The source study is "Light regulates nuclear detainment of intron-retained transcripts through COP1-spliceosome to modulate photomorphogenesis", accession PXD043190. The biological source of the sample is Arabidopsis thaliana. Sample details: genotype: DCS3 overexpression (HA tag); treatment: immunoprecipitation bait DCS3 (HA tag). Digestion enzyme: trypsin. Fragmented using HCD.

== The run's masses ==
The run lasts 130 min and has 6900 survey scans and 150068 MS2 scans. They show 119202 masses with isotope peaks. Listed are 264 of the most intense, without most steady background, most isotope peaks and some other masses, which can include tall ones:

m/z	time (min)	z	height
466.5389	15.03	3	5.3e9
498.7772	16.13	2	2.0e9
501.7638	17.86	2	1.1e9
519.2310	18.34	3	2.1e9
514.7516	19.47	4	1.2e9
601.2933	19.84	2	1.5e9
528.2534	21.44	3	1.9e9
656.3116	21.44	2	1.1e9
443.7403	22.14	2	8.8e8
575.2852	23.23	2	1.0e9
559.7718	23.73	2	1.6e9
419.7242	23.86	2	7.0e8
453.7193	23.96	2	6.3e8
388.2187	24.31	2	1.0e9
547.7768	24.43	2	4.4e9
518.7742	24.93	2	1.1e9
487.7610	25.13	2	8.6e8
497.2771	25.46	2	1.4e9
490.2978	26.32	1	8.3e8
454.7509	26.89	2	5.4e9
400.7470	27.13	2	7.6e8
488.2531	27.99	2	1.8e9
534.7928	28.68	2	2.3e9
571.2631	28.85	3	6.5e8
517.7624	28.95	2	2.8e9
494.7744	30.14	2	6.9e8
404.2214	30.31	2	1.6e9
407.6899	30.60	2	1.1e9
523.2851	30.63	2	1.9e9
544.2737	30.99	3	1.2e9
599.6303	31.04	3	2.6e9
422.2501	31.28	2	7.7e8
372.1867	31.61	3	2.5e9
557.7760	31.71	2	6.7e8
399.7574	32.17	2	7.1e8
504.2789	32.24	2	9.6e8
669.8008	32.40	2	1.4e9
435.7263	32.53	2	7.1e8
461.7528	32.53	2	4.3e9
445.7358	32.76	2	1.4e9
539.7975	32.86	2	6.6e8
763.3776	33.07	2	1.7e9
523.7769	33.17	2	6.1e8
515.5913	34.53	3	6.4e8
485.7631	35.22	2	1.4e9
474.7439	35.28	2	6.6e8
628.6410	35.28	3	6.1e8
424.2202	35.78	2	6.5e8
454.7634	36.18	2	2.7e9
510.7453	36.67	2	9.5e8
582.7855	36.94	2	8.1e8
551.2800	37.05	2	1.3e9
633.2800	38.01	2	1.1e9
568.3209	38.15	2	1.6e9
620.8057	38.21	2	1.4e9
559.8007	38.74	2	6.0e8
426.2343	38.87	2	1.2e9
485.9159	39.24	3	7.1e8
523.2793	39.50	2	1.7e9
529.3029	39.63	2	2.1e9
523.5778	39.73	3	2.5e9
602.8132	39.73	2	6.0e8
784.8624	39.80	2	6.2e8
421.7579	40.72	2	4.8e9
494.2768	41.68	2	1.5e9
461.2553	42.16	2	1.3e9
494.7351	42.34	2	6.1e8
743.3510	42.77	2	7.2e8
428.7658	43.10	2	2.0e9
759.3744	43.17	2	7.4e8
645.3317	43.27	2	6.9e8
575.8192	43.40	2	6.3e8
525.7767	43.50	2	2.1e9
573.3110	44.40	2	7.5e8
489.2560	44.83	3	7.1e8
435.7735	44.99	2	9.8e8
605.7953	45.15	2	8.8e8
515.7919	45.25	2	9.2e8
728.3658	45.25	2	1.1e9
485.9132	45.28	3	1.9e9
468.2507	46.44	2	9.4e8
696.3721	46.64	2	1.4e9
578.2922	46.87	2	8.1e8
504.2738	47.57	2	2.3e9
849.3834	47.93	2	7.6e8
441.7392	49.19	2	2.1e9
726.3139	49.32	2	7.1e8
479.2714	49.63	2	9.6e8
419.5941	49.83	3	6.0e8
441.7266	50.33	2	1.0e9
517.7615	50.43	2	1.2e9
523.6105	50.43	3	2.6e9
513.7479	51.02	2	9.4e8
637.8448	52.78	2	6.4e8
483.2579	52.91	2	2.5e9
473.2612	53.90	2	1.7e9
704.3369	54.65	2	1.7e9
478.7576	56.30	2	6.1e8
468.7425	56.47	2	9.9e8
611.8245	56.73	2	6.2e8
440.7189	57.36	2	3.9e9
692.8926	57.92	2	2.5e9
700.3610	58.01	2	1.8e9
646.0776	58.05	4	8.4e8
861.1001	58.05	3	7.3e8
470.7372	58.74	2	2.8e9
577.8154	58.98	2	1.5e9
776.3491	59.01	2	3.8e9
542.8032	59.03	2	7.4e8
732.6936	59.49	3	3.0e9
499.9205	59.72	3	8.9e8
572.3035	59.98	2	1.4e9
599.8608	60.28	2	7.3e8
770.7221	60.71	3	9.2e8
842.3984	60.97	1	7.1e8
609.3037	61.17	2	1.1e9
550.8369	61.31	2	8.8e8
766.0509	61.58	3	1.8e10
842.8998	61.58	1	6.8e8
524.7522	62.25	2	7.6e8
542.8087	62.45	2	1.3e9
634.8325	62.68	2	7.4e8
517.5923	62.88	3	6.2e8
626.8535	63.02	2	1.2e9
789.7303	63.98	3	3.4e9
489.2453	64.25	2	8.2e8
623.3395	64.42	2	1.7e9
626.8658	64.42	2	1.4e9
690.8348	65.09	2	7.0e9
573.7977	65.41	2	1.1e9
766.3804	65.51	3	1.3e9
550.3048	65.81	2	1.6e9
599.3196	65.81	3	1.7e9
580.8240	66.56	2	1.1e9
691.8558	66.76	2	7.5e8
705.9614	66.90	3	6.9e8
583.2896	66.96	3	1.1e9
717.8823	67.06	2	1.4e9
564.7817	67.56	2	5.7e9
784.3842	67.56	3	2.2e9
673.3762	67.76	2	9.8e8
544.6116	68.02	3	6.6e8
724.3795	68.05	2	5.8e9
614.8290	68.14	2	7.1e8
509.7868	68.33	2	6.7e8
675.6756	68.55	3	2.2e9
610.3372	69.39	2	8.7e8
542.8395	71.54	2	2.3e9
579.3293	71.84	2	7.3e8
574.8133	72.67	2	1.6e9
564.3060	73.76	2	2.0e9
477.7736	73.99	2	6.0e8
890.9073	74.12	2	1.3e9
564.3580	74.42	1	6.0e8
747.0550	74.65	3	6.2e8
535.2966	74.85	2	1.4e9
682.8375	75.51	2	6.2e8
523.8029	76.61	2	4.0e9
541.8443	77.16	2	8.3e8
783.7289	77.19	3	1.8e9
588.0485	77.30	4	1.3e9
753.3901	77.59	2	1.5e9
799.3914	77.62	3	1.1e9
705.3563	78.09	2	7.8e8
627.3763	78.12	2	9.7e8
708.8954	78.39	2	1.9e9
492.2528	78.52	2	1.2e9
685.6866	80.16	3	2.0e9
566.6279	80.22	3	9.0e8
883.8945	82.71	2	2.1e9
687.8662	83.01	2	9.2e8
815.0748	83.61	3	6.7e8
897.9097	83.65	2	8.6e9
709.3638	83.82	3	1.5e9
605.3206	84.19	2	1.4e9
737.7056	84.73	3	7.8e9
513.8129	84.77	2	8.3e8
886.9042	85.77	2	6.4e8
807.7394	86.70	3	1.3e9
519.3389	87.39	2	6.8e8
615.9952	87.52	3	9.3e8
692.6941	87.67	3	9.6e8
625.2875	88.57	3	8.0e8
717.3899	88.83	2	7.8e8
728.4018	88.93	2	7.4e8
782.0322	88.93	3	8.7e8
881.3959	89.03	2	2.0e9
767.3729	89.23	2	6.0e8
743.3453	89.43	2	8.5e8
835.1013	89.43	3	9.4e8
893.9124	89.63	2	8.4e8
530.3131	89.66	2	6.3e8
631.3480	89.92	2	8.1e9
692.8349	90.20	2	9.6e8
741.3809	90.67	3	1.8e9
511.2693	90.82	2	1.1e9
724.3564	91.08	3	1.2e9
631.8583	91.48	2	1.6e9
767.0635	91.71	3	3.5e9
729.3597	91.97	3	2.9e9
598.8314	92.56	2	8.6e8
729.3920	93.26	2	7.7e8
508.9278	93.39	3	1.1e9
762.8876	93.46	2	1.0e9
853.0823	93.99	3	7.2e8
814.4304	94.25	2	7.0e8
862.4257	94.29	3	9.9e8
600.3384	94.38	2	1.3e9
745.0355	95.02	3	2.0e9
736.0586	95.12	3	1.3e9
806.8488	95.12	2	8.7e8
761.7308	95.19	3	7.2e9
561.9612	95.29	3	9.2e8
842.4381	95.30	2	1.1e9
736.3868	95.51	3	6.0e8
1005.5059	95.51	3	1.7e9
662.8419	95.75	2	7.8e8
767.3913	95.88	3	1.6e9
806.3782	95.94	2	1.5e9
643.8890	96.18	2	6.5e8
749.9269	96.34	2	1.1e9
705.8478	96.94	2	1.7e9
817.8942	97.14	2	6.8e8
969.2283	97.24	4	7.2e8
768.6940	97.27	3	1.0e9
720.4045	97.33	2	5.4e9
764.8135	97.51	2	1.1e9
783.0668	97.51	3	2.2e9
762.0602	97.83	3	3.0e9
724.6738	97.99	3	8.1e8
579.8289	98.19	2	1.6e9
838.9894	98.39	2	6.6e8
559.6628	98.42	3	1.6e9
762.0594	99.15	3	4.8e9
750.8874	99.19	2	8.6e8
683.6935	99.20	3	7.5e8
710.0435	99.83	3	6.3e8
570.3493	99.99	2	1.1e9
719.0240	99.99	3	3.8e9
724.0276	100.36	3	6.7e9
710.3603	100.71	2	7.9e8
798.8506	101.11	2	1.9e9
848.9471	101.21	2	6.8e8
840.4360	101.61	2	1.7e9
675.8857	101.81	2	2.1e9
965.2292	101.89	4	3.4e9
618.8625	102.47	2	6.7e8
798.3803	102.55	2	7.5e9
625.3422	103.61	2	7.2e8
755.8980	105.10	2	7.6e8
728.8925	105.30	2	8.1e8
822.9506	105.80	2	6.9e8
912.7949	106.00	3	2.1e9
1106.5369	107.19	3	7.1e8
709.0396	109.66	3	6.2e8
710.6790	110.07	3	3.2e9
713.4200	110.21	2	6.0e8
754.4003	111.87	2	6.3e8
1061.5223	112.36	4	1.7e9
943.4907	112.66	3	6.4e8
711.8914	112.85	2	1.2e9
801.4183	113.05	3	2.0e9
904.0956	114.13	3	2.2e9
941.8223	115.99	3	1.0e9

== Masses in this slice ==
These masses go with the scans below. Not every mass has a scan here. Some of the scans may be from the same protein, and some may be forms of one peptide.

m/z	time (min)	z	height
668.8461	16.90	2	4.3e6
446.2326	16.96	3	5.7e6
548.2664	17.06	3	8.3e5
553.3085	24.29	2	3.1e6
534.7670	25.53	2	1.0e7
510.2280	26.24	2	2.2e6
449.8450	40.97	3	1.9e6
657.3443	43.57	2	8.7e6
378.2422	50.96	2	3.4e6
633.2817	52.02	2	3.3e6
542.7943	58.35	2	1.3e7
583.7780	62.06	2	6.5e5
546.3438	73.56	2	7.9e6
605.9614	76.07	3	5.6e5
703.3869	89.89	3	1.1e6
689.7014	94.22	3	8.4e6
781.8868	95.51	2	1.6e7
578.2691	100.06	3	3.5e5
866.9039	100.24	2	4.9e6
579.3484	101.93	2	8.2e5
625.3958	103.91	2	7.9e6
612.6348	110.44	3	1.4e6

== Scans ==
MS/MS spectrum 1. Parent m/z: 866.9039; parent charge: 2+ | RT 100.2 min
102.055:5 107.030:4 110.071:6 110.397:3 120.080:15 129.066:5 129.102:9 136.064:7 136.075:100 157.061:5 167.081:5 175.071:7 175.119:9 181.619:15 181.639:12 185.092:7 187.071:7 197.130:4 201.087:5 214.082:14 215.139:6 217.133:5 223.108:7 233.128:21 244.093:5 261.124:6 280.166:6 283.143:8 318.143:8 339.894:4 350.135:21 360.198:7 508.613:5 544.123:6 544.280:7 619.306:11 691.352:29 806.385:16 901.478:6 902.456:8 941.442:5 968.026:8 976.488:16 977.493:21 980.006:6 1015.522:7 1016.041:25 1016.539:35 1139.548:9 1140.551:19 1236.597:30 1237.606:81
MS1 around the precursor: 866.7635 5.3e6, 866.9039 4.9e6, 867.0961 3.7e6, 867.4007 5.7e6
Possible identities:
1. ADYFPYGIDFGGPTGR: 99%
Ion assignments: 120.080 -> imm(F); 136.075 -> imm(Y); 175.119 -> y(1); 187.071 -> b(2); 318.143 -> internal PYG; 350.135 -> b(3); 544.280 -> y(6); 691.352 -> y(7); 806.385 -> y(8); 976.488 -> y(10); 1139.548 -> y(11); 1236.597 -> y(12)

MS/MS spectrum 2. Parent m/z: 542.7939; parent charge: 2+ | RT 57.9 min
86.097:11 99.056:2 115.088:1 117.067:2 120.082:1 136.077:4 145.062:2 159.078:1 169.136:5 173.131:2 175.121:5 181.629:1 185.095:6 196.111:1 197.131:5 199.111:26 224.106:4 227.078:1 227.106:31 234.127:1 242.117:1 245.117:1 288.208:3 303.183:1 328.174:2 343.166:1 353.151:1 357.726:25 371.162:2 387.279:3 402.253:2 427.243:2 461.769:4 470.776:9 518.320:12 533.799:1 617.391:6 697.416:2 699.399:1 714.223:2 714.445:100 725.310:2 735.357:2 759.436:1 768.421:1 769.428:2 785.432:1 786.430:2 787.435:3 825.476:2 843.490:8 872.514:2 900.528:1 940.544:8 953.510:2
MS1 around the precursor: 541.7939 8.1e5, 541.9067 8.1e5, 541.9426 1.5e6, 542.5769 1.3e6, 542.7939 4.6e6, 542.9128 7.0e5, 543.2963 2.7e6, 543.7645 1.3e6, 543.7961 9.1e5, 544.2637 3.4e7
Possible identities:
1. GSPEPVMVLR: 99%
Ion assignments: 86.097 -> imm(L/I); 117.067 -> a(2); 145.062 -> b(2); 169.136 -> internal PV-CO; 175.121 -> y(1); 185.095 -> internal SP; 197.131 -> internal PV; 199.111 -> internal PE-CO; 224.106 -> b(3)-H2O; 227.106 -> internal PE; 242.117 -> b(3); 288.208 -> y(2); 328.174 -> internal PVM; 343.166 -> a(4); 353.151 -> b(4)-H2O; 357.726 -> y(6)^2; 371.162 -> b(4); 387.279 -> y(3); 427.243 -> internal PVMV; 461.769 -> y(8)-H2O^2; 470.776 -> y(8)^2; 518.320 -> y(4); 533.799 -> prec-H2O^2; 617.391 -> y(5); 697.416 -> y(6)-NH3; 714.445 -> y(6); 825.476 -> y(7)-H2O; 843.490 -> y(7); 940.544 -> y(8)

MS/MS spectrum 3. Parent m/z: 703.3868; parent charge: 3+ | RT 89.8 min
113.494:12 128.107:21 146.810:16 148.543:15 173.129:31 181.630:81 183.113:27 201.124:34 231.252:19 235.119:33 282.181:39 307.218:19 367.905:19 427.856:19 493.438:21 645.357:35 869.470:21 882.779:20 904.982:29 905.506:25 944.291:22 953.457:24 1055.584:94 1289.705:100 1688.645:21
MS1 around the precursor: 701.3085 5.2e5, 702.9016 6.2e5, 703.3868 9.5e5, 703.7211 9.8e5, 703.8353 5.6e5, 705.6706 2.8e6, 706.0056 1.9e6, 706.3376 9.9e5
Possible identities:
1. VTVAAYTIPHPSLEQVNIR: 90%
Ion assignments: 173.129 -> a(2); 183.113 -> b(2)-H2O; 201.124 -> b(2); 235.119 -> internal PH; 282.181 -> b(3)-H2O; 645.357 -> y(11)^2; 869.470 -> y(15)^2; 904.982 -> y(16)^2; 1055.584 -> y(9); 1289.705 -> y(11)

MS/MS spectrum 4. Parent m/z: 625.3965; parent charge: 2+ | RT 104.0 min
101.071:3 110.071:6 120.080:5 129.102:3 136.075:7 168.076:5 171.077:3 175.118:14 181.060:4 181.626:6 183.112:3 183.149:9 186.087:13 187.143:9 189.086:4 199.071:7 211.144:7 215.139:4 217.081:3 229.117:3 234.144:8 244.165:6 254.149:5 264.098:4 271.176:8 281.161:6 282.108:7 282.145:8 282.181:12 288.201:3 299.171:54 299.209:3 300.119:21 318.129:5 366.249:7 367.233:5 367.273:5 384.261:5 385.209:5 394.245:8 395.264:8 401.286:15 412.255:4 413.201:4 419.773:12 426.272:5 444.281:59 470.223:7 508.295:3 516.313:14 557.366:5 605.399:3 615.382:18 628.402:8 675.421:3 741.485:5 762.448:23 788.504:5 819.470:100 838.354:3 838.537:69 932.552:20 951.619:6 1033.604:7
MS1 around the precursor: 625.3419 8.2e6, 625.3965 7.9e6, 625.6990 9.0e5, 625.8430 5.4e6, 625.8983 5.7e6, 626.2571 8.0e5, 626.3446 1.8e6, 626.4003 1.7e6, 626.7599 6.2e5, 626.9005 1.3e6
Possible identities:
1. QGLIPLAIPLSK: 99%
Ion assignments: 101.071 -> a(1); 129.102 -> y(1)-H2O; 168.076 -> b(2)-H2O; 183.149 -> internal IP-CO; 186.087 -> b(2); 211.144 -> internal IP; 234.144 -> y(2); 271.176 -> a(3); 281.161 -> b(3)-H2O; 282.145 -> b(3)-NH3; 282.181 -> internal PLA; 299.171 -> b(3); 384.261 -> a(4); 394.245 -> b(4)-H2O; 395.264 -> internal IPLA; 412.255 -> b(4); 419.773 -> y(8)^2; 426.272 -> y(4)-H2O; 444.281 -> y(4); 557.366 -> y(5); 605.399 -> internal PLAIPL; 628.402 -> y(6); 675.421 -> b(7)-H2O; 741.485 -> y(7); 788.504 -> b(8)-H2O; 838.537 -> y(8); 951.619 -> y(9)
Another precursor seems to contribute: ESTLGFVDLLR, charge 2, m/z 625.34; its peaks: 175.118 -> y(1); 217.081 -> b(2); 288.201 -> y(2); 318.129 -> b(3); 401.286 -> y(3); 516.313 -> y(4); 615.382 -> y(5); 762.448 -> y(6); 819.470 -> y(7); 932.552 -> y(8); 1033.604 -> y(9)

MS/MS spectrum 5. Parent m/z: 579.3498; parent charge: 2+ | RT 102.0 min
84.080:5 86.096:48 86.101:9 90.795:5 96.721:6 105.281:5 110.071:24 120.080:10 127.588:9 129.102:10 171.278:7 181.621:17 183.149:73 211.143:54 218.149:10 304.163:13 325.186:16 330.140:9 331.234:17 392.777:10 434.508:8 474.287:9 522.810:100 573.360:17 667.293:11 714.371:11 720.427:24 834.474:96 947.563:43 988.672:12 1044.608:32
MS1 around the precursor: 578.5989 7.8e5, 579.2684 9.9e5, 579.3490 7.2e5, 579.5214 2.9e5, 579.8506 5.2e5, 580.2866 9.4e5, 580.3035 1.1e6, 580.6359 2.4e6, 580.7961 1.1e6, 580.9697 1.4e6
Possible identities:
1. IPINFLELAK: 99%
Ion assignments: 84.080 -> imm(K-NH3); 86.096 -> imm(L/I); 120.080 -> imm(F); 129.102 -> y(1)-H2O; 183.149 -> a(2); 211.143 -> b(2); 218.149 -> y(2); 325.186 -> internal PIN; 331.234 -> y(3); 474.287 -> y(8)^2; 522.810 -> y(9)^2; 573.360 -> y(5); 720.427 -> y(6); 834.474 -> y(7); 947.563 -> y(8); 1044.608 -> y(9)

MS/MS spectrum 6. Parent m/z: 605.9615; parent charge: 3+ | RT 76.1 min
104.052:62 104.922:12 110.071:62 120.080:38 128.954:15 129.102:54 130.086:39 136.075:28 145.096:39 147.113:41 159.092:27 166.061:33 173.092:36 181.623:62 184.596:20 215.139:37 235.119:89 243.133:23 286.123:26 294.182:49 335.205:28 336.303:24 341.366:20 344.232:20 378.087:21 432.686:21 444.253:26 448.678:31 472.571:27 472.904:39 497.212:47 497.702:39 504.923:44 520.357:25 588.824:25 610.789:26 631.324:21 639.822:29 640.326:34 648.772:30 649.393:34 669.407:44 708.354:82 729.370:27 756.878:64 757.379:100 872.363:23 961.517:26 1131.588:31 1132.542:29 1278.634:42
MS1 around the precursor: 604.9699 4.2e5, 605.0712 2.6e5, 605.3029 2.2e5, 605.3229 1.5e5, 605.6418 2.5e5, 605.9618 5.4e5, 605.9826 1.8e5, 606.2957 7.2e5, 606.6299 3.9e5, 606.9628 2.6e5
Possible identities:
1. ATMPHFDETHEILFK: 99%
Ion assignments: 104.052 -> imm(M); 110.071 -> imm(H); 120.080 -> imm(F); 129.102 -> y(1)-H2O; 130.086 -> y(1)-NH3; 145.096 -> a(2); 147.113 -> y(1); 173.092 -> b(2); 215.139 -> internal EI-CO; 235.119 -> internal PH; 243.133 -> internal EI; 286.123 -> b(3)-H2O; 294.182 -> y(2); 444.253 -> y(7)^2; 497.212 -> internal PHFD; 504.923 -> y(12)^3; 639.822 -> y(10)^2; 640.326 -> y(10)^2 13C; 648.772 -> b(11)^2; 649.393 -> y(5); 708.354 -> y(11)^2; 756.878 -> y(12)^2; 757.379 -> y(12)^2 13C; 1278.634 -> y(10)

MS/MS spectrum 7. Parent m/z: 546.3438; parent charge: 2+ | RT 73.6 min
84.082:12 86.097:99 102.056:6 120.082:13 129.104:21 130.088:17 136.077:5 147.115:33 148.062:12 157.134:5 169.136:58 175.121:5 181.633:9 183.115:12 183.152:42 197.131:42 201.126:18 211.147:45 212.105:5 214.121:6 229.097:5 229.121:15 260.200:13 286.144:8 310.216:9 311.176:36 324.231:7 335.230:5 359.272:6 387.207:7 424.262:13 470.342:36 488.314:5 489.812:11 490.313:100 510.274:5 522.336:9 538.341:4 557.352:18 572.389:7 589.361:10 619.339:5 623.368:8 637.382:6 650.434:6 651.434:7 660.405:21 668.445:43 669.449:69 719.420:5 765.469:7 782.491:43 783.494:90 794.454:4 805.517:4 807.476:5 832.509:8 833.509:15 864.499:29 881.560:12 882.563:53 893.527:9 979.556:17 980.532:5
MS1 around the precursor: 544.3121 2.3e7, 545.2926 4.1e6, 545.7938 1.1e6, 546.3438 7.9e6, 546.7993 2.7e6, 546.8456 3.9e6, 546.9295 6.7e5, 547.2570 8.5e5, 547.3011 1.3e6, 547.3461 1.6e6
Possible identities:
1. LPVNPTPLLK: 99%
Ion assignments: 84.082 -> imm(K-NH3); 86.097 -> imm(L/I); 129.104 -> y(1)-H2O; 130.088 -> y(1)-NH3; 147.115 -> y(1); 183.152 -> a(2); 211.147 -> b(2); 260.200 -> y(2); 310.216 -> b(3); 311.176 -> internal PVN; 324.231 -> internal PLL; 424.262 -> b(4); 470.342 -> y(4); 489.812 -> y(9)^2; 522.336 -> internal PTPLL; 650.434 -> y(6)-H2O; 668.445 -> y(6); 719.420 -> b(7); 765.469 -> y(7)-NH3; 782.491 -> y(7); 832.509 -> b(8); 881.560 -> y(8)

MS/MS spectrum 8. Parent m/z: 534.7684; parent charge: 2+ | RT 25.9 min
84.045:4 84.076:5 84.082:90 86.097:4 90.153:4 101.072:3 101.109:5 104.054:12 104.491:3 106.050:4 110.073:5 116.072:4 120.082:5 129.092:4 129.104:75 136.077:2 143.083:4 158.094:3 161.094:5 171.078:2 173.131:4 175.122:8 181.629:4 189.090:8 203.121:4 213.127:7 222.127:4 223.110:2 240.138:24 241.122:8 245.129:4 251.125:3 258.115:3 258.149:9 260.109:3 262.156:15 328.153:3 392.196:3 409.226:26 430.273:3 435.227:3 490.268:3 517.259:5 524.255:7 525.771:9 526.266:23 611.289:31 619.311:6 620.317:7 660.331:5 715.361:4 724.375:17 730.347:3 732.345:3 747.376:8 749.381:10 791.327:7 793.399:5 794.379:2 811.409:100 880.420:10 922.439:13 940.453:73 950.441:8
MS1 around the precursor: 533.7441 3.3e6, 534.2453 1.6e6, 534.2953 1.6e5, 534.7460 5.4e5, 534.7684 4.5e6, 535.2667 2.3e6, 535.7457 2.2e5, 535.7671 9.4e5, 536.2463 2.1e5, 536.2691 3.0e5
Possible identities:
1. KESLSDFSR: 99%
Ion assignments: 84.045 -> imm(E-H2O); 84.082 -> imm(K-NH3); 86.097 -> imm(L/I); 101.109 -> a(1); 120.082 -> imm(F); 158.094 -> y(1)-NH3; 175.122 -> y(1); 240.138 -> b(2)-H2O; 241.122 -> b(2)-NH3; 245.129 -> y(2)-NH3; 258.149 -> b(2); 262.156 -> y(2); 328.153 -> b(3)-NH3; 392.196 -> y(3)-NH3; 409.226 -> y(3); 524.255 -> y(4); 525.771 -> prec-H2O^2; 526.266 -> prec-NH3^2; 611.289 -> y(5); 660.331 -> b(6); 724.375 -> y(6); 793.399 -> y(7)-H2O; 794.379 -> y(7)-NH3; 811.409 -> y(7); 922.439 -> y(8)-H2O; 940.453 -> y(8)

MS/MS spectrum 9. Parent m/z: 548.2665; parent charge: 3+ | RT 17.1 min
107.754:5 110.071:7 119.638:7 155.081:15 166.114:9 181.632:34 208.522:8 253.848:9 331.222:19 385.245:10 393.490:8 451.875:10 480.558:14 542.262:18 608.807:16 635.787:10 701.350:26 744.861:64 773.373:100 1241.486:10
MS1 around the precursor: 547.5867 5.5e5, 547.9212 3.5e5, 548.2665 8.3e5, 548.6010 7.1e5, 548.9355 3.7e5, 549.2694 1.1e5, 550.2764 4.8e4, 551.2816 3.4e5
Possible identities:
1. PGSGGAASGQNEAIDRR: 90%
Ion assignments: 155.081 -> b(2); 166.114 -> y(2)^2; 331.222 -> y(2); 542.262 -> prec-H2O^3; 608.807 -> y(11)^2; 701.350 -> y(14)^2; 744.861 -> y(15)^2; 773.373 -> y(16)^2

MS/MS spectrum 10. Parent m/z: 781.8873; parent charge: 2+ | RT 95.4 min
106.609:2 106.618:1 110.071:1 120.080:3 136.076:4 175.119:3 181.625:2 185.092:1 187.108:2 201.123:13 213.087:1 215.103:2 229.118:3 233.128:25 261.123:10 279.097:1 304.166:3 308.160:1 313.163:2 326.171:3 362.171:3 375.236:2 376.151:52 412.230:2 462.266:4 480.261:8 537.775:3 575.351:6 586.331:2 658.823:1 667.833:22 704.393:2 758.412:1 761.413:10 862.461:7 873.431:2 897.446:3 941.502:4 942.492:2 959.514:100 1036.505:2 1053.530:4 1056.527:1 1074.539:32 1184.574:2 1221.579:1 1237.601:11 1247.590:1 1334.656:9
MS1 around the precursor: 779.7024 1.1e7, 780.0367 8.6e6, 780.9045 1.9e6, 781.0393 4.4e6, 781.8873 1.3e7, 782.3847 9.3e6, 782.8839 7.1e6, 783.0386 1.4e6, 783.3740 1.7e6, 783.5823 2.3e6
Possible identities:
1. DLPYDPTGELSSLR: 99%
Ion assignments: 136.076 -> imm(Y); 175.119 -> y(1); 185.092 -> internal DP-CO; 201.123 -> a(2); 213.087 -> internal DP; 229.118 -> b(2); 233.128 -> internal PY-CO; 261.123 -> internal PY; 279.097 -> internal YD; 308.160 -> b(3)-H2O; 326.171 -> b(3); 375.236 -> y(3); 376.151 -> internal PYD; 462.266 -> y(4); 480.261 -> y(9)^2; 537.775 -> y(10)^2; 575.351 -> y(5); 658.823 -> y(12)-H2O^2; 667.833 -> y(12)^2; 704.393 -> y(6); 761.413 -> y(7); 862.461 -> y(8); 941.502 -> y(9)-H2O; 942.492 -> y(9)-NH3; 959.514 -> y(9); 1056.527 -> y(10)-H2O; 1074.539 -> y(10); 1237.601 -> y(11); 1334.656 -> y(12)

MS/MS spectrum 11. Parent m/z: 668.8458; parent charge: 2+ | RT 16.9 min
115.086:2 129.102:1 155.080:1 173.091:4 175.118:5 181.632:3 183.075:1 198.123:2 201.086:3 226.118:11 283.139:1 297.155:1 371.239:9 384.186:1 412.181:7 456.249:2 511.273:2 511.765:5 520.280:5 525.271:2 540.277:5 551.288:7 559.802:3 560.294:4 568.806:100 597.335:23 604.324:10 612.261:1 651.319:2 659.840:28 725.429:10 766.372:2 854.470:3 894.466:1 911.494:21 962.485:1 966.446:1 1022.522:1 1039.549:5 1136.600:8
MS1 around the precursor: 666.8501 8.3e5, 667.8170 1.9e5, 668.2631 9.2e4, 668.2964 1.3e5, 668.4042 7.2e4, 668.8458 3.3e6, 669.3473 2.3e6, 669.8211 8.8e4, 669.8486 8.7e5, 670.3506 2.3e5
Possible identities:
1. EAPQGEKPEPVR: 99%
Ion assignments: 173.091 -> a(2); 175.118 -> y(1); 183.075 -> b(2)-H2O; 198.123 -> internal PQ-CO; 201.086 -> b(2); 226.118 -> internal PQ; 283.139 -> internal PQG; 297.155 -> internal APQ; 371.239 -> y(3); 412.181 -> internal PQGE; 456.249 -> y(8)^2; 511.273 -> y(9)-H2O^2; 511.765 -> y(9)-NH3^2; 520.280 -> y(9)^2; 540.277 -> internal PQGEK; 559.802 -> y(10)-H2O^2; 560.294 -> y(10)-NH3^2; 568.806 -> y(10)^2; 597.335 -> y(5); 604.324 -> y(11)^2; 612.261 -> b(6); 659.840 -> prec-H2O^2; 725.429 -> y(6); 854.470 -> y(7); 894.466 -> y(8)-NH3; 911.494 -> y(8); 966.446 -> b(9); 1022.522 -> y(9)-NH3; 1039.549 -> y(9); 1136.600 -> y(10)

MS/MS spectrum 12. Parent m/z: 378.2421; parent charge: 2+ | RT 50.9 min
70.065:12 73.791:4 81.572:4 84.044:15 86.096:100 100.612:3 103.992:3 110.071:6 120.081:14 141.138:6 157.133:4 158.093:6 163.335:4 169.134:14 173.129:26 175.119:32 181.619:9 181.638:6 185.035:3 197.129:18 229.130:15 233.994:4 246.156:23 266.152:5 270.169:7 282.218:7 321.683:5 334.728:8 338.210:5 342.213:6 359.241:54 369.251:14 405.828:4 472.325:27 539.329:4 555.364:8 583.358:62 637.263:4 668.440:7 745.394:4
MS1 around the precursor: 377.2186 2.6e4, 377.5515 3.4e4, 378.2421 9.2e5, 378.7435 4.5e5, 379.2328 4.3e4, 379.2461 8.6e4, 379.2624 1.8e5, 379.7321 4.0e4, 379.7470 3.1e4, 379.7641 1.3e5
Possible identities:
1. VPSLLAR: 85%
2. another sequence or form: 15%
Ion assignments: 70.065 -> imm(P); 86.096 -> imm(L/I); 158.093 -> y(1)-NH3; 169.134 -> a(2); 175.119 -> y(1); 197.129 -> b(2); 229.130 -> y(2)-NH3; 246.156 -> y(2); 266.152 -> b(3)-H2O; 342.213 -> y(3)-NH3; 359.241 -> y(3); 472.325 -> y(4)

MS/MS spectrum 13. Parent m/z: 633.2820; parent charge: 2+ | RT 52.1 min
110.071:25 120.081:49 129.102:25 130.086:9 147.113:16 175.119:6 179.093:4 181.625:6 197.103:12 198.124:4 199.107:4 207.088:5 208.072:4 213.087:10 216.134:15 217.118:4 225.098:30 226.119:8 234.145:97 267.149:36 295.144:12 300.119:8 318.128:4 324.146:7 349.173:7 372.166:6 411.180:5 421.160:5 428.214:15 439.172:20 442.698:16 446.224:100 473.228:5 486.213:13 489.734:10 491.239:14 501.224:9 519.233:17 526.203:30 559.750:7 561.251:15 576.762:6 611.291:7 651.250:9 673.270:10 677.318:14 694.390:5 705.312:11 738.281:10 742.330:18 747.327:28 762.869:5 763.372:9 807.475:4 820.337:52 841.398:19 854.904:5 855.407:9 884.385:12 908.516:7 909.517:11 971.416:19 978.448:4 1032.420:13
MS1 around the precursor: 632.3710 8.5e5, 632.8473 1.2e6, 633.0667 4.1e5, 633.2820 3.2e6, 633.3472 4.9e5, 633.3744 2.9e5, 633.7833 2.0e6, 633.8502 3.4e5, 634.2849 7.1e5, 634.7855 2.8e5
Possible identities:
1. FFSHWDPDSK: 99%
Ion assignments: 110.071 -> imm(H); 120.081 -> imm(F); 129.102 -> y(1)-H2O; 130.086 -> y(1)-NH3; 147.113 -> y(1); 197.103 -> internal SH-CO; 207.088 -> internal SH-H2O; 213.087 -> internal DP; 216.134 -> y(2)-H2O; 217.118 -> y(2)-NH3; 225.098 -> internal SH; 234.145 -> y(2); 267.149 -> a(2); 295.144 -> b(2); 300.119 -> internal PDS; 324.146 -> internal HW; 349.173 -> y(3); 372.166 -> internal FSH; 411.180 -> internal SHW; 428.214 -> y(4)-H2O; 439.172 -> internal HWD; 442.698 -> y(7)^2; 446.224 -> y(4); 486.213 -> y(8)^2; 491.239 -> a(4); 501.224 -> b(4)-H2O; 519.233 -> b(4); 526.203 -> internal SHWD; 559.750 -> y(9)^2; 561.251 -> y(5); 677.318 -> a(5); 705.312 -> b(5); 747.327 -> y(6); 820.337 -> b(6); 884.385 -> y(7); 971.416 -> y(8); 1032.420 -> b(8)

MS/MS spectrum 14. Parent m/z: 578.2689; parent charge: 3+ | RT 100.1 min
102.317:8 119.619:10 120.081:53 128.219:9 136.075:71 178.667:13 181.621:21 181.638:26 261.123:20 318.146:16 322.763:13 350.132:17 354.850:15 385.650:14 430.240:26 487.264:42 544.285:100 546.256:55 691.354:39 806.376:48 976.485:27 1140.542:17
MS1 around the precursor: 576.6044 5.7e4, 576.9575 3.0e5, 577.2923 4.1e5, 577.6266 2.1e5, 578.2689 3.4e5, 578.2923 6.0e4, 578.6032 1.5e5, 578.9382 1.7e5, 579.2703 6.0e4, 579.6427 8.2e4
The same neutral mass as scan 1, at another charge and at about the same time. Recurring here: scan 1's b(3), y(6), y(7), y(8) and y(10).
Possible identities:
1. ADYFPYGIDFGGPTGR: 90%
Ion assignments: 120.081 -> imm(F); 136.075 -> imm(Y); 261.123 -> internal PY; 318.146 -> internal PYG; 350.132 -> b(3); 430.240 -> y(4); 487.264 -> y(5); 544.285 -> y(6); 546.256 -> internal PYGID; 691.354 -> y(7); 806.376 -> y(8); 976.485 -> y(10)

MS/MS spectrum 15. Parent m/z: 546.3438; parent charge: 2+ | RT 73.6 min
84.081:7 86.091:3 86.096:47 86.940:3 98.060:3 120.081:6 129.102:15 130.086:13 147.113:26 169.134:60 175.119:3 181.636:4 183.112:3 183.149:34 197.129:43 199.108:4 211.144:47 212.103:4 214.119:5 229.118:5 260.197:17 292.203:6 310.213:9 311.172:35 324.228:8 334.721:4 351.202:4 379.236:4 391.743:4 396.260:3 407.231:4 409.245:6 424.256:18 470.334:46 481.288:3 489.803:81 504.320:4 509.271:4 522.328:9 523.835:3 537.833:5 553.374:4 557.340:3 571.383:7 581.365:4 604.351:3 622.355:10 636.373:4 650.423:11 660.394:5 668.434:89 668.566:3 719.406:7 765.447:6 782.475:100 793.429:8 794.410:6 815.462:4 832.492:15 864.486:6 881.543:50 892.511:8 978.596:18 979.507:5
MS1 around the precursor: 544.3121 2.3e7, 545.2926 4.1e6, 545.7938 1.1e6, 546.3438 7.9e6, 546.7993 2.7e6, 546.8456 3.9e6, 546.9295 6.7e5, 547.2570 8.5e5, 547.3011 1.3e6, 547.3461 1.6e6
The same precursor as scan 7 and at about the same time. The peaks in common include scan 7's b(8), y(1), y(2), y(4), y(6), y(7), y(8) and y(9)^2.
Possible identities:
1. LPVNPTPLLK: 99%
Ion assignments: 84.081 -> imm(K-NH3); 86.096 -> imm(L/I); 129.102 -> y(1)-H2O; 130.086 -> y(1)-NH3; 147.113 -> y(1); 169.134 -> internal PV-CO; 183.149 -> a(2); 197.129 -> internal PV; 199.108 -> internal PT; 211.144 -> b(2); 212.103 -> internal NP; 214.119 -> internal VN; 260.197 -> y(2); 292.203 -> b(3)-H2O; 310.213 -> b(3); 311.172 -> internal PVN; 324.228 -> internal PLL; 334.721 -> y(6)^2; 391.743 -> y(7)^2; 396.260 -> a(4); 407.231 -> b(4)-NH3; 409.245 -> internal PTPL; 424.256 -> b(4); 470.334 -> y(4); 481.288 -> y(9)-NH3^2; 489.803 -> y(9)^2; 509.271 -> internal PVNPT; 522.328 -> internal PTPLL; 537.833 -> prec-NH3^2; 553.374 -> y(5)-H2O; 571.383 -> y(5); 604.351 -> b(6)-H2O; 622.355 -> b(6); 650.423 -> y(6)-H2O; 668.434 -> y(6); 719.406 -> b(7); 765.447 -> y(7)-NH3; 782.475 -> y(7); 815.462 -> b(8)-NH3; 832.492 -> b(8); 881.543 -> y(8); 978.596 -> y(9)

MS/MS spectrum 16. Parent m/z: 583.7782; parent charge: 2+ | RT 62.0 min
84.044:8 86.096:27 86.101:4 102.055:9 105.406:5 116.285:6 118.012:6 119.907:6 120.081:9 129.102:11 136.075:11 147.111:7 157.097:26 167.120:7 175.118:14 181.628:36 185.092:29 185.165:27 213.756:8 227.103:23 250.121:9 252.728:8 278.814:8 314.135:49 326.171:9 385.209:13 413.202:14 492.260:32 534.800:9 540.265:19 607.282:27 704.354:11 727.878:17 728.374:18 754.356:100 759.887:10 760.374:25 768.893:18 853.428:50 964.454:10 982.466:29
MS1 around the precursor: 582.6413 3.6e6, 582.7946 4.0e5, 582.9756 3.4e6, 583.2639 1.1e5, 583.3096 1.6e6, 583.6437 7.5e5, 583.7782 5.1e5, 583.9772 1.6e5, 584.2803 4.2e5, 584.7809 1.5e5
Possible identities:
1. SPEVFDSMVR: 99%
Ion assignments: 84.044 -> imm(E-H2O); 102.055 -> imm(E); 120.081 -> imm(F); 157.097 -> a(2); 175.118 -> y(1); 185.092 -> b(2); 227.103 -> internal PE; 314.135 -> b(3); 326.171 -> internal PEV; 385.209 -> a(4); 413.202 -> b(4); 492.260 -> y(4); 540.265 -> y(9)^2; 607.282 -> y(5); 754.356 -> y(6); 853.428 -> y(7); 964.454 -> y(8)-H2O; 982.466 -> y(8)

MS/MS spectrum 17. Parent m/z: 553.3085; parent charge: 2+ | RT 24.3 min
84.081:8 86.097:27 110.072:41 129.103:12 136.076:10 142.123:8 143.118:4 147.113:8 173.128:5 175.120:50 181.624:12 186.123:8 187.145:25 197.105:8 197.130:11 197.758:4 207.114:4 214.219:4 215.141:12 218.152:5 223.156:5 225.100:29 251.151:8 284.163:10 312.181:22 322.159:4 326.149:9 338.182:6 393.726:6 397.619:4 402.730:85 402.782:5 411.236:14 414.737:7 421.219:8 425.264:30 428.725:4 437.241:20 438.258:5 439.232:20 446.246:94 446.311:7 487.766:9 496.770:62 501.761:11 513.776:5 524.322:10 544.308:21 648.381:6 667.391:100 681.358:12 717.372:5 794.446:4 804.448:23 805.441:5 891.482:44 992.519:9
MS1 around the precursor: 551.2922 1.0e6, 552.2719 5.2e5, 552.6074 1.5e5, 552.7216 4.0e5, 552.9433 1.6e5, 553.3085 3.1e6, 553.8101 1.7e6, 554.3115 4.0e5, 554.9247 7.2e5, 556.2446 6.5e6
Possible identities:
1. LTSHLELHR: 99%
Ion assignments: 86.097 -> imm(L/I); 110.072 -> imm(H); 175.120 -> y(1); 187.145 -> a(2); 197.105 -> internal SH-CO; 197.130 -> b(2)-H2O; 215.141 -> b(2); 223.156 -> internal HL-CO; 225.100 -> internal SH; 251.151 -> internal HL; 284.163 -> b(3)-H2O; 312.181 -> y(2); 326.149 -> internal TSH; 338.182 -> internal SHL; 393.726 -> y(6)-H2O^2; 402.730 -> y(6)^2; 411.236 -> a(4); 421.219 -> b(4)-H2O; 425.264 -> y(3); 437.241 -> y(7)-H2O^2; 439.232 -> b(4); 446.246 -> y(7)^2; 487.766 -> y(8)-H2O^2; 496.770 -> y(8)^2; 544.308 -> prec-H2O^2; 667.391 -> y(5); 681.358 -> b(6); 794.446 -> b(7); 804.448 -> y(6); 891.482 -> y(7); 992.519 -> y(8)

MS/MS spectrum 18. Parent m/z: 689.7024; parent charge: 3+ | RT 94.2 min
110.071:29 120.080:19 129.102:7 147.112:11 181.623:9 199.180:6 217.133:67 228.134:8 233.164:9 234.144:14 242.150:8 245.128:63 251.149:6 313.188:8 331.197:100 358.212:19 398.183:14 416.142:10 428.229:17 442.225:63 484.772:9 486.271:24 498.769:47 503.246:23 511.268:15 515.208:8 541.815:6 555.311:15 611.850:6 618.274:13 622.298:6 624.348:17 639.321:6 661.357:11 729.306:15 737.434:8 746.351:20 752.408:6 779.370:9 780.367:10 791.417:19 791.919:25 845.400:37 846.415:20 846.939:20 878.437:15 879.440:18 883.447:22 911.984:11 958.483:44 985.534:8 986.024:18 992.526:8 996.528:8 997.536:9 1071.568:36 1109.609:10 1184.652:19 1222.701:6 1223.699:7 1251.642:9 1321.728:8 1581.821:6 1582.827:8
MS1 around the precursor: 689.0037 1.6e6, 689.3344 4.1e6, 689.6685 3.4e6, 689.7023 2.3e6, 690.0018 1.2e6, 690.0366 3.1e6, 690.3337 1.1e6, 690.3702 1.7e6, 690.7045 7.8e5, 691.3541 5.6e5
Possible identities:
1. PFLQPYHLIIVQDGDPSK: 99%
Ion assignments: 110.071 -> imm(H); 120.080 -> imm(F); 129.102 -> y(1)-H2O; 147.112 -> y(1); 217.133 -> a(2); 228.134 -> internal VQ; 234.144 -> y(2); 242.150 -> internal LQ; 245.128 -> b(2); 251.149 -> internal HL; 313.188 -> y(3)-H2O; 331.197 -> y(3); 358.212 -> b(3); 398.183 -> internal PYH; 416.142 -> internal QDGD; 442.225 -> b(7)^2; 486.271 -> b(4); 498.769 -> b(8)^2; 503.246 -> y(5); 511.268 -> internal PYHL; 555.311 -> b(9)^2; 611.850 -> b(10)^2; 618.274 -> y(6); 624.348 -> internal PYHLI; 661.357 -> y(12)^2; 729.306 -> y(7)-NH3; 737.434 -> internal PYHLII; 791.417 -> y(14)^2; 791.919 -> y(14)^2 13C; 845.400 -> y(8); 846.939 -> y(15)-NH3^2; 883.447 -> b(7); 911.984 -> y(16)^2; 958.483 -> y(9); 996.528 -> b(8); 997.536 -> b(8) 13C; 1071.568 -> y(10); 1109.609 -> b(9); 1184.652 -> y(11); 1222.701 -> b(10); 1223.699 -> b(10) 13C; 1581.821 -> y(14); 1582.827 -> y(14) 13C

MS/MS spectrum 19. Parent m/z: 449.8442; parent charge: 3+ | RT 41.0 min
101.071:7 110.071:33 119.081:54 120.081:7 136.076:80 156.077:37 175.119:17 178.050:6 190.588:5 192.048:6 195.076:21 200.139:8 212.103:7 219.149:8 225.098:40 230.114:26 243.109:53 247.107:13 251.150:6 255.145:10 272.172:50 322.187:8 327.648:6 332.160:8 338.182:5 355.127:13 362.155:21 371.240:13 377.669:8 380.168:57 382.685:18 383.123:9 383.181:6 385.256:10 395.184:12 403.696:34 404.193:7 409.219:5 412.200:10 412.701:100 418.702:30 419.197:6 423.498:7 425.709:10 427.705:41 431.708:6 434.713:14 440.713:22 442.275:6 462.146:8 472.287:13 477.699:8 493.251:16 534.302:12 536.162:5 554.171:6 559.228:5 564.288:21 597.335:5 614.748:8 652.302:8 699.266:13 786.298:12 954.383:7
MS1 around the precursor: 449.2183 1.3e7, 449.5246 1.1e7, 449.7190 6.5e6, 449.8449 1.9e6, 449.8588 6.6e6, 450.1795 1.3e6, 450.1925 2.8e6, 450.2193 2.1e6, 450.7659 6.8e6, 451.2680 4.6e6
Possible identities: unknown

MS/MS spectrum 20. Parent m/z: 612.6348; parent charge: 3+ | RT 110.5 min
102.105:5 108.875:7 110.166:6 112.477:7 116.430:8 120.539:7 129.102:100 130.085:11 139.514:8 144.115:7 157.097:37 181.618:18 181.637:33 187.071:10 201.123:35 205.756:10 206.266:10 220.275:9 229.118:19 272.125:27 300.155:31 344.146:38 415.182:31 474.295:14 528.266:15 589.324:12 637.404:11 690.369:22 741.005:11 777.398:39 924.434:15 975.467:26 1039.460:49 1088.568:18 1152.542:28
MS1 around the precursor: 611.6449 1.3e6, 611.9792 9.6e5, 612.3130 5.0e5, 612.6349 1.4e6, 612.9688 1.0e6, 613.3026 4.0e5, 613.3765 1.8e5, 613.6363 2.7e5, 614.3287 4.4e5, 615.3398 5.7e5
Possible identities:
1. GVDLDALLDM(ox)STDDLVK: 99%
Ion assignments: 129.102 -> a(2); 130.085 -> y(1)-NH3; 157.097 -> b(2); 187.071 -> internal DA; 201.123 -> internal DL-CO; 229.118 -> internal DL; 272.125 -> b(3); 300.155 -> internal LDA; 344.146 -> internal DLD; 415.182 -> internal DLDA; 474.295 -> y(4); 589.324 -> y(5); 690.369 -> y(6); 777.398 -> y(7); 924.434 -> y(8); 975.467 -> y(9)-CH4SO; 1039.460 -> y(9); 1152.542 -> y(10)

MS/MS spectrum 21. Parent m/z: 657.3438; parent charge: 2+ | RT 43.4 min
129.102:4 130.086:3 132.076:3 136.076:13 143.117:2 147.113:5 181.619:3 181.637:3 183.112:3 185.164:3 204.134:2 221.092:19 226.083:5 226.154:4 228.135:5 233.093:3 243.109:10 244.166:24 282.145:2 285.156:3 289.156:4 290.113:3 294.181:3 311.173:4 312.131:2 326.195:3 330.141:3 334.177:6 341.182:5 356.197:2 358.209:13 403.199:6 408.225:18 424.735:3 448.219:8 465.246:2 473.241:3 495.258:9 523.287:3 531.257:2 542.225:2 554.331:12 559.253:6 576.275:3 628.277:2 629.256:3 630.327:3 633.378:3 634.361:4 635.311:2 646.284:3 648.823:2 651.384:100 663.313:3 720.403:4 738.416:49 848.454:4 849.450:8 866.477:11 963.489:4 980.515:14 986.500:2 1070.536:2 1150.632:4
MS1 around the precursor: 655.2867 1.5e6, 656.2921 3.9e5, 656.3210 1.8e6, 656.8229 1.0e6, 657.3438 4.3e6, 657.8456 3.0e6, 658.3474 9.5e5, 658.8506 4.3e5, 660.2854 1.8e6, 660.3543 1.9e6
Possible identities:
1. YGLNQSPPVNPK: 99%
Ion assignments: 129.102 -> y(1)-H2O; 130.086 -> y(1)-NH3; 136.076 -> imm(Y); 147.113 -> y(1); 221.092 -> b(2); 226.154 -> y(2)-H2O; 228.135 -> internal LN; 243.109 -> internal NQ; 244.166 -> y(2); 282.145 -> internal SPP; 285.156 -> internal GLN; 294.181 -> internal PPV; 311.173 -> internal PVN; 312.131 -> internal NQS-H2O; 326.195 -> y(6)^2; 330.141 -> internal NQS; 334.177 -> b(3); 341.182 -> y(3)-NH3; 356.197 -> internal LNQ; 358.209 -> y(3); 408.225 -> internal PPVN; 424.735 -> y(8)-H2O^2; 448.219 -> b(4); 554.331 -> y(5); 559.253 -> b(5)-NH3; 576.275 -> b(5); 634.361 -> y(6)-NH3; 635.311 -> a(6); 646.284 -> b(6)-NH3; 651.384 -> y(6); 663.313 -> b(6); 720.403 -> y(7)-H2O; 738.416 -> y(7); 848.454 -> y(8)-H2O; 849.450 -> y(8)-NH3; 866.477 -> y(8); 963.489 -> y(9)-NH3; 980.515 -> y(9); 1070.536 -> b(10); 1150.632 -> y(11)

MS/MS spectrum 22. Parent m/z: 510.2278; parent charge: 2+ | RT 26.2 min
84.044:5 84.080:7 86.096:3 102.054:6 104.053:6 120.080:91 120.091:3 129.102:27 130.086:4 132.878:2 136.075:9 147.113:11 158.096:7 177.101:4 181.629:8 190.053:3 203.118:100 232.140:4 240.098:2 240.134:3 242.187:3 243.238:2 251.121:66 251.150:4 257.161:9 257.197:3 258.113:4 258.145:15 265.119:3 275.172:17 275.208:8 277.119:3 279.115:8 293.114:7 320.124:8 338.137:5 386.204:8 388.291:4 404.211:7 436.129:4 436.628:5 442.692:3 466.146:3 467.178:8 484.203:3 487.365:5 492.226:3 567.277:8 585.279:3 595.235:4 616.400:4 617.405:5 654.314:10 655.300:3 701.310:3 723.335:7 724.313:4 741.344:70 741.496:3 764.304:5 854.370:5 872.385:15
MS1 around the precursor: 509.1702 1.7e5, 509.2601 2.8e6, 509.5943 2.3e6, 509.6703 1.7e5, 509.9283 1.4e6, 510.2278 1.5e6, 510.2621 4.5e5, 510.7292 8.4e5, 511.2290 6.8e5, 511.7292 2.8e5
Possible identities:
1. FMSSYEQK: 99%
Ion assignments: 84.044 -> imm(E-H2O); 84.080 -> imm(K-NH3); 102.054 -> imm(E); 104.053 -> imm(M); 120.080 -> imm(F); 129.102 -> y(1)-H2O; 130.086 -> y(1)-NH3; 136.075 -> imm(Y); 147.113 -> y(1); 251.121 -> a(2); 257.161 -> y(2)-H2O; 258.145 -> y(2)-NH3; 265.119 -> internal YE-CO; 275.172 -> y(2); 279.115 -> b(2); 293.114 -> internal YE; 320.124 -> internal SSY-H2O; 338.137 -> internal SSY; 386.204 -> y(3)-H2O; 404.211 -> y(3); 467.178 -> internal SSYE; 567.277 -> y(4); 654.314 -> y(5); 723.335 -> y(6)-H2O; 724.313 -> y(6)-NH3; 741.344 -> y(6); 854.370 -> y(7)-H2O; 872.385 -> y(7)

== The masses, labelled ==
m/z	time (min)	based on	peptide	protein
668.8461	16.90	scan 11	EAPQGEKPEPVR	RPS15A
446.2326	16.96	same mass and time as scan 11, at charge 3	EAPQGEKPEPVR	RPS15A
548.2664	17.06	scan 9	PGSGGAASGQNEAIDRR	hypothetical protein (A0A7G2EEZ1)
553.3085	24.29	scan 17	LTSHLELHR	rps15
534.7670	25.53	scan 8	KESLSDFSR	DEGP2
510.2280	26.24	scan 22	FMSSYEQK	hypothetical protein (A0A7G2EEZ1)
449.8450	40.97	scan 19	unknown	-
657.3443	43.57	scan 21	YGLNQSPPVNPK	TOM2AH2
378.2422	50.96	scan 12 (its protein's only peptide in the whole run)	VPSLLAR	hypothetical protein (A0A178WDB0) (rests on one peptide)
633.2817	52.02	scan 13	FFSHWDPDSK	hypothetical protein (A0A7G2EEZ1)
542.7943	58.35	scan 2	GSPEPVMVLR	LHCA6
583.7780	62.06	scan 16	SPEVFDSMVR	ILL1
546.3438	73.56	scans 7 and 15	LPVNPTPLLK	RGP2
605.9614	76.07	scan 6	ATMPHFDETHEILFK	GSTT1
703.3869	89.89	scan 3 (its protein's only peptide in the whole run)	VTVAAYTIPHPSLEQVNIR	RPC14 (rests on one peptide)
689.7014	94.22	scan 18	PFLQPYHLIIVQDGDPSK	RGP2 (or a close relative)
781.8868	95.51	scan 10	DLPYDPTGELSSLR	TOM2AH2
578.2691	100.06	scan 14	ADYFPYGIDFGGPTGR	At1g29660
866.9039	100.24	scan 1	ADYFPYGIDFGGPTGR	At1g29660
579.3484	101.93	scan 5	IPINFLELAK	ILL1
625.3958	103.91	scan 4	QGLIPLAIPLSK	PAB
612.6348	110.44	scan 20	GVDLDALLDM(ox)STDDLVK	RPS15A (or a close relative)

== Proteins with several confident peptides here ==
- Scans 5 and 16: 2 peptides of IAA-amino acid hydrolase ILR1-like 1 (ILL1, P54969). These scans cover residues 33-52 of its 438 residues.
- Scans 7, 15 and 18: 2 peptides of UDP-arabinopyranose mutase 2 (RGP2, Q9LFW1). These scans cover residues 10-19 and 40-57 of its 360 residues. 1 of the peptides could also come from a close relative.
- Scans 9, 13 and 22: 3 peptides of hypothetical protein (AT9943_LOCUS8299, A0A7G2EEZ1). These scans cover residues 9-25, 149-156 and 199-208 of its 283 residues.
- Scans 10 and 21: 2 peptides of Tetraspanin-18 (TOM2AH2, Q93XY5). These scans cover residues 160-173 and 258-269 of its 270 residues.
- Scans 11 and 20: 2 peptides of Small ribosomal subunit protein uS19u (RPS15A, Q08112). These scans cover residues 26-42 and 73-84 of its 152 residues. 1 of the peptides could also come from a close relative.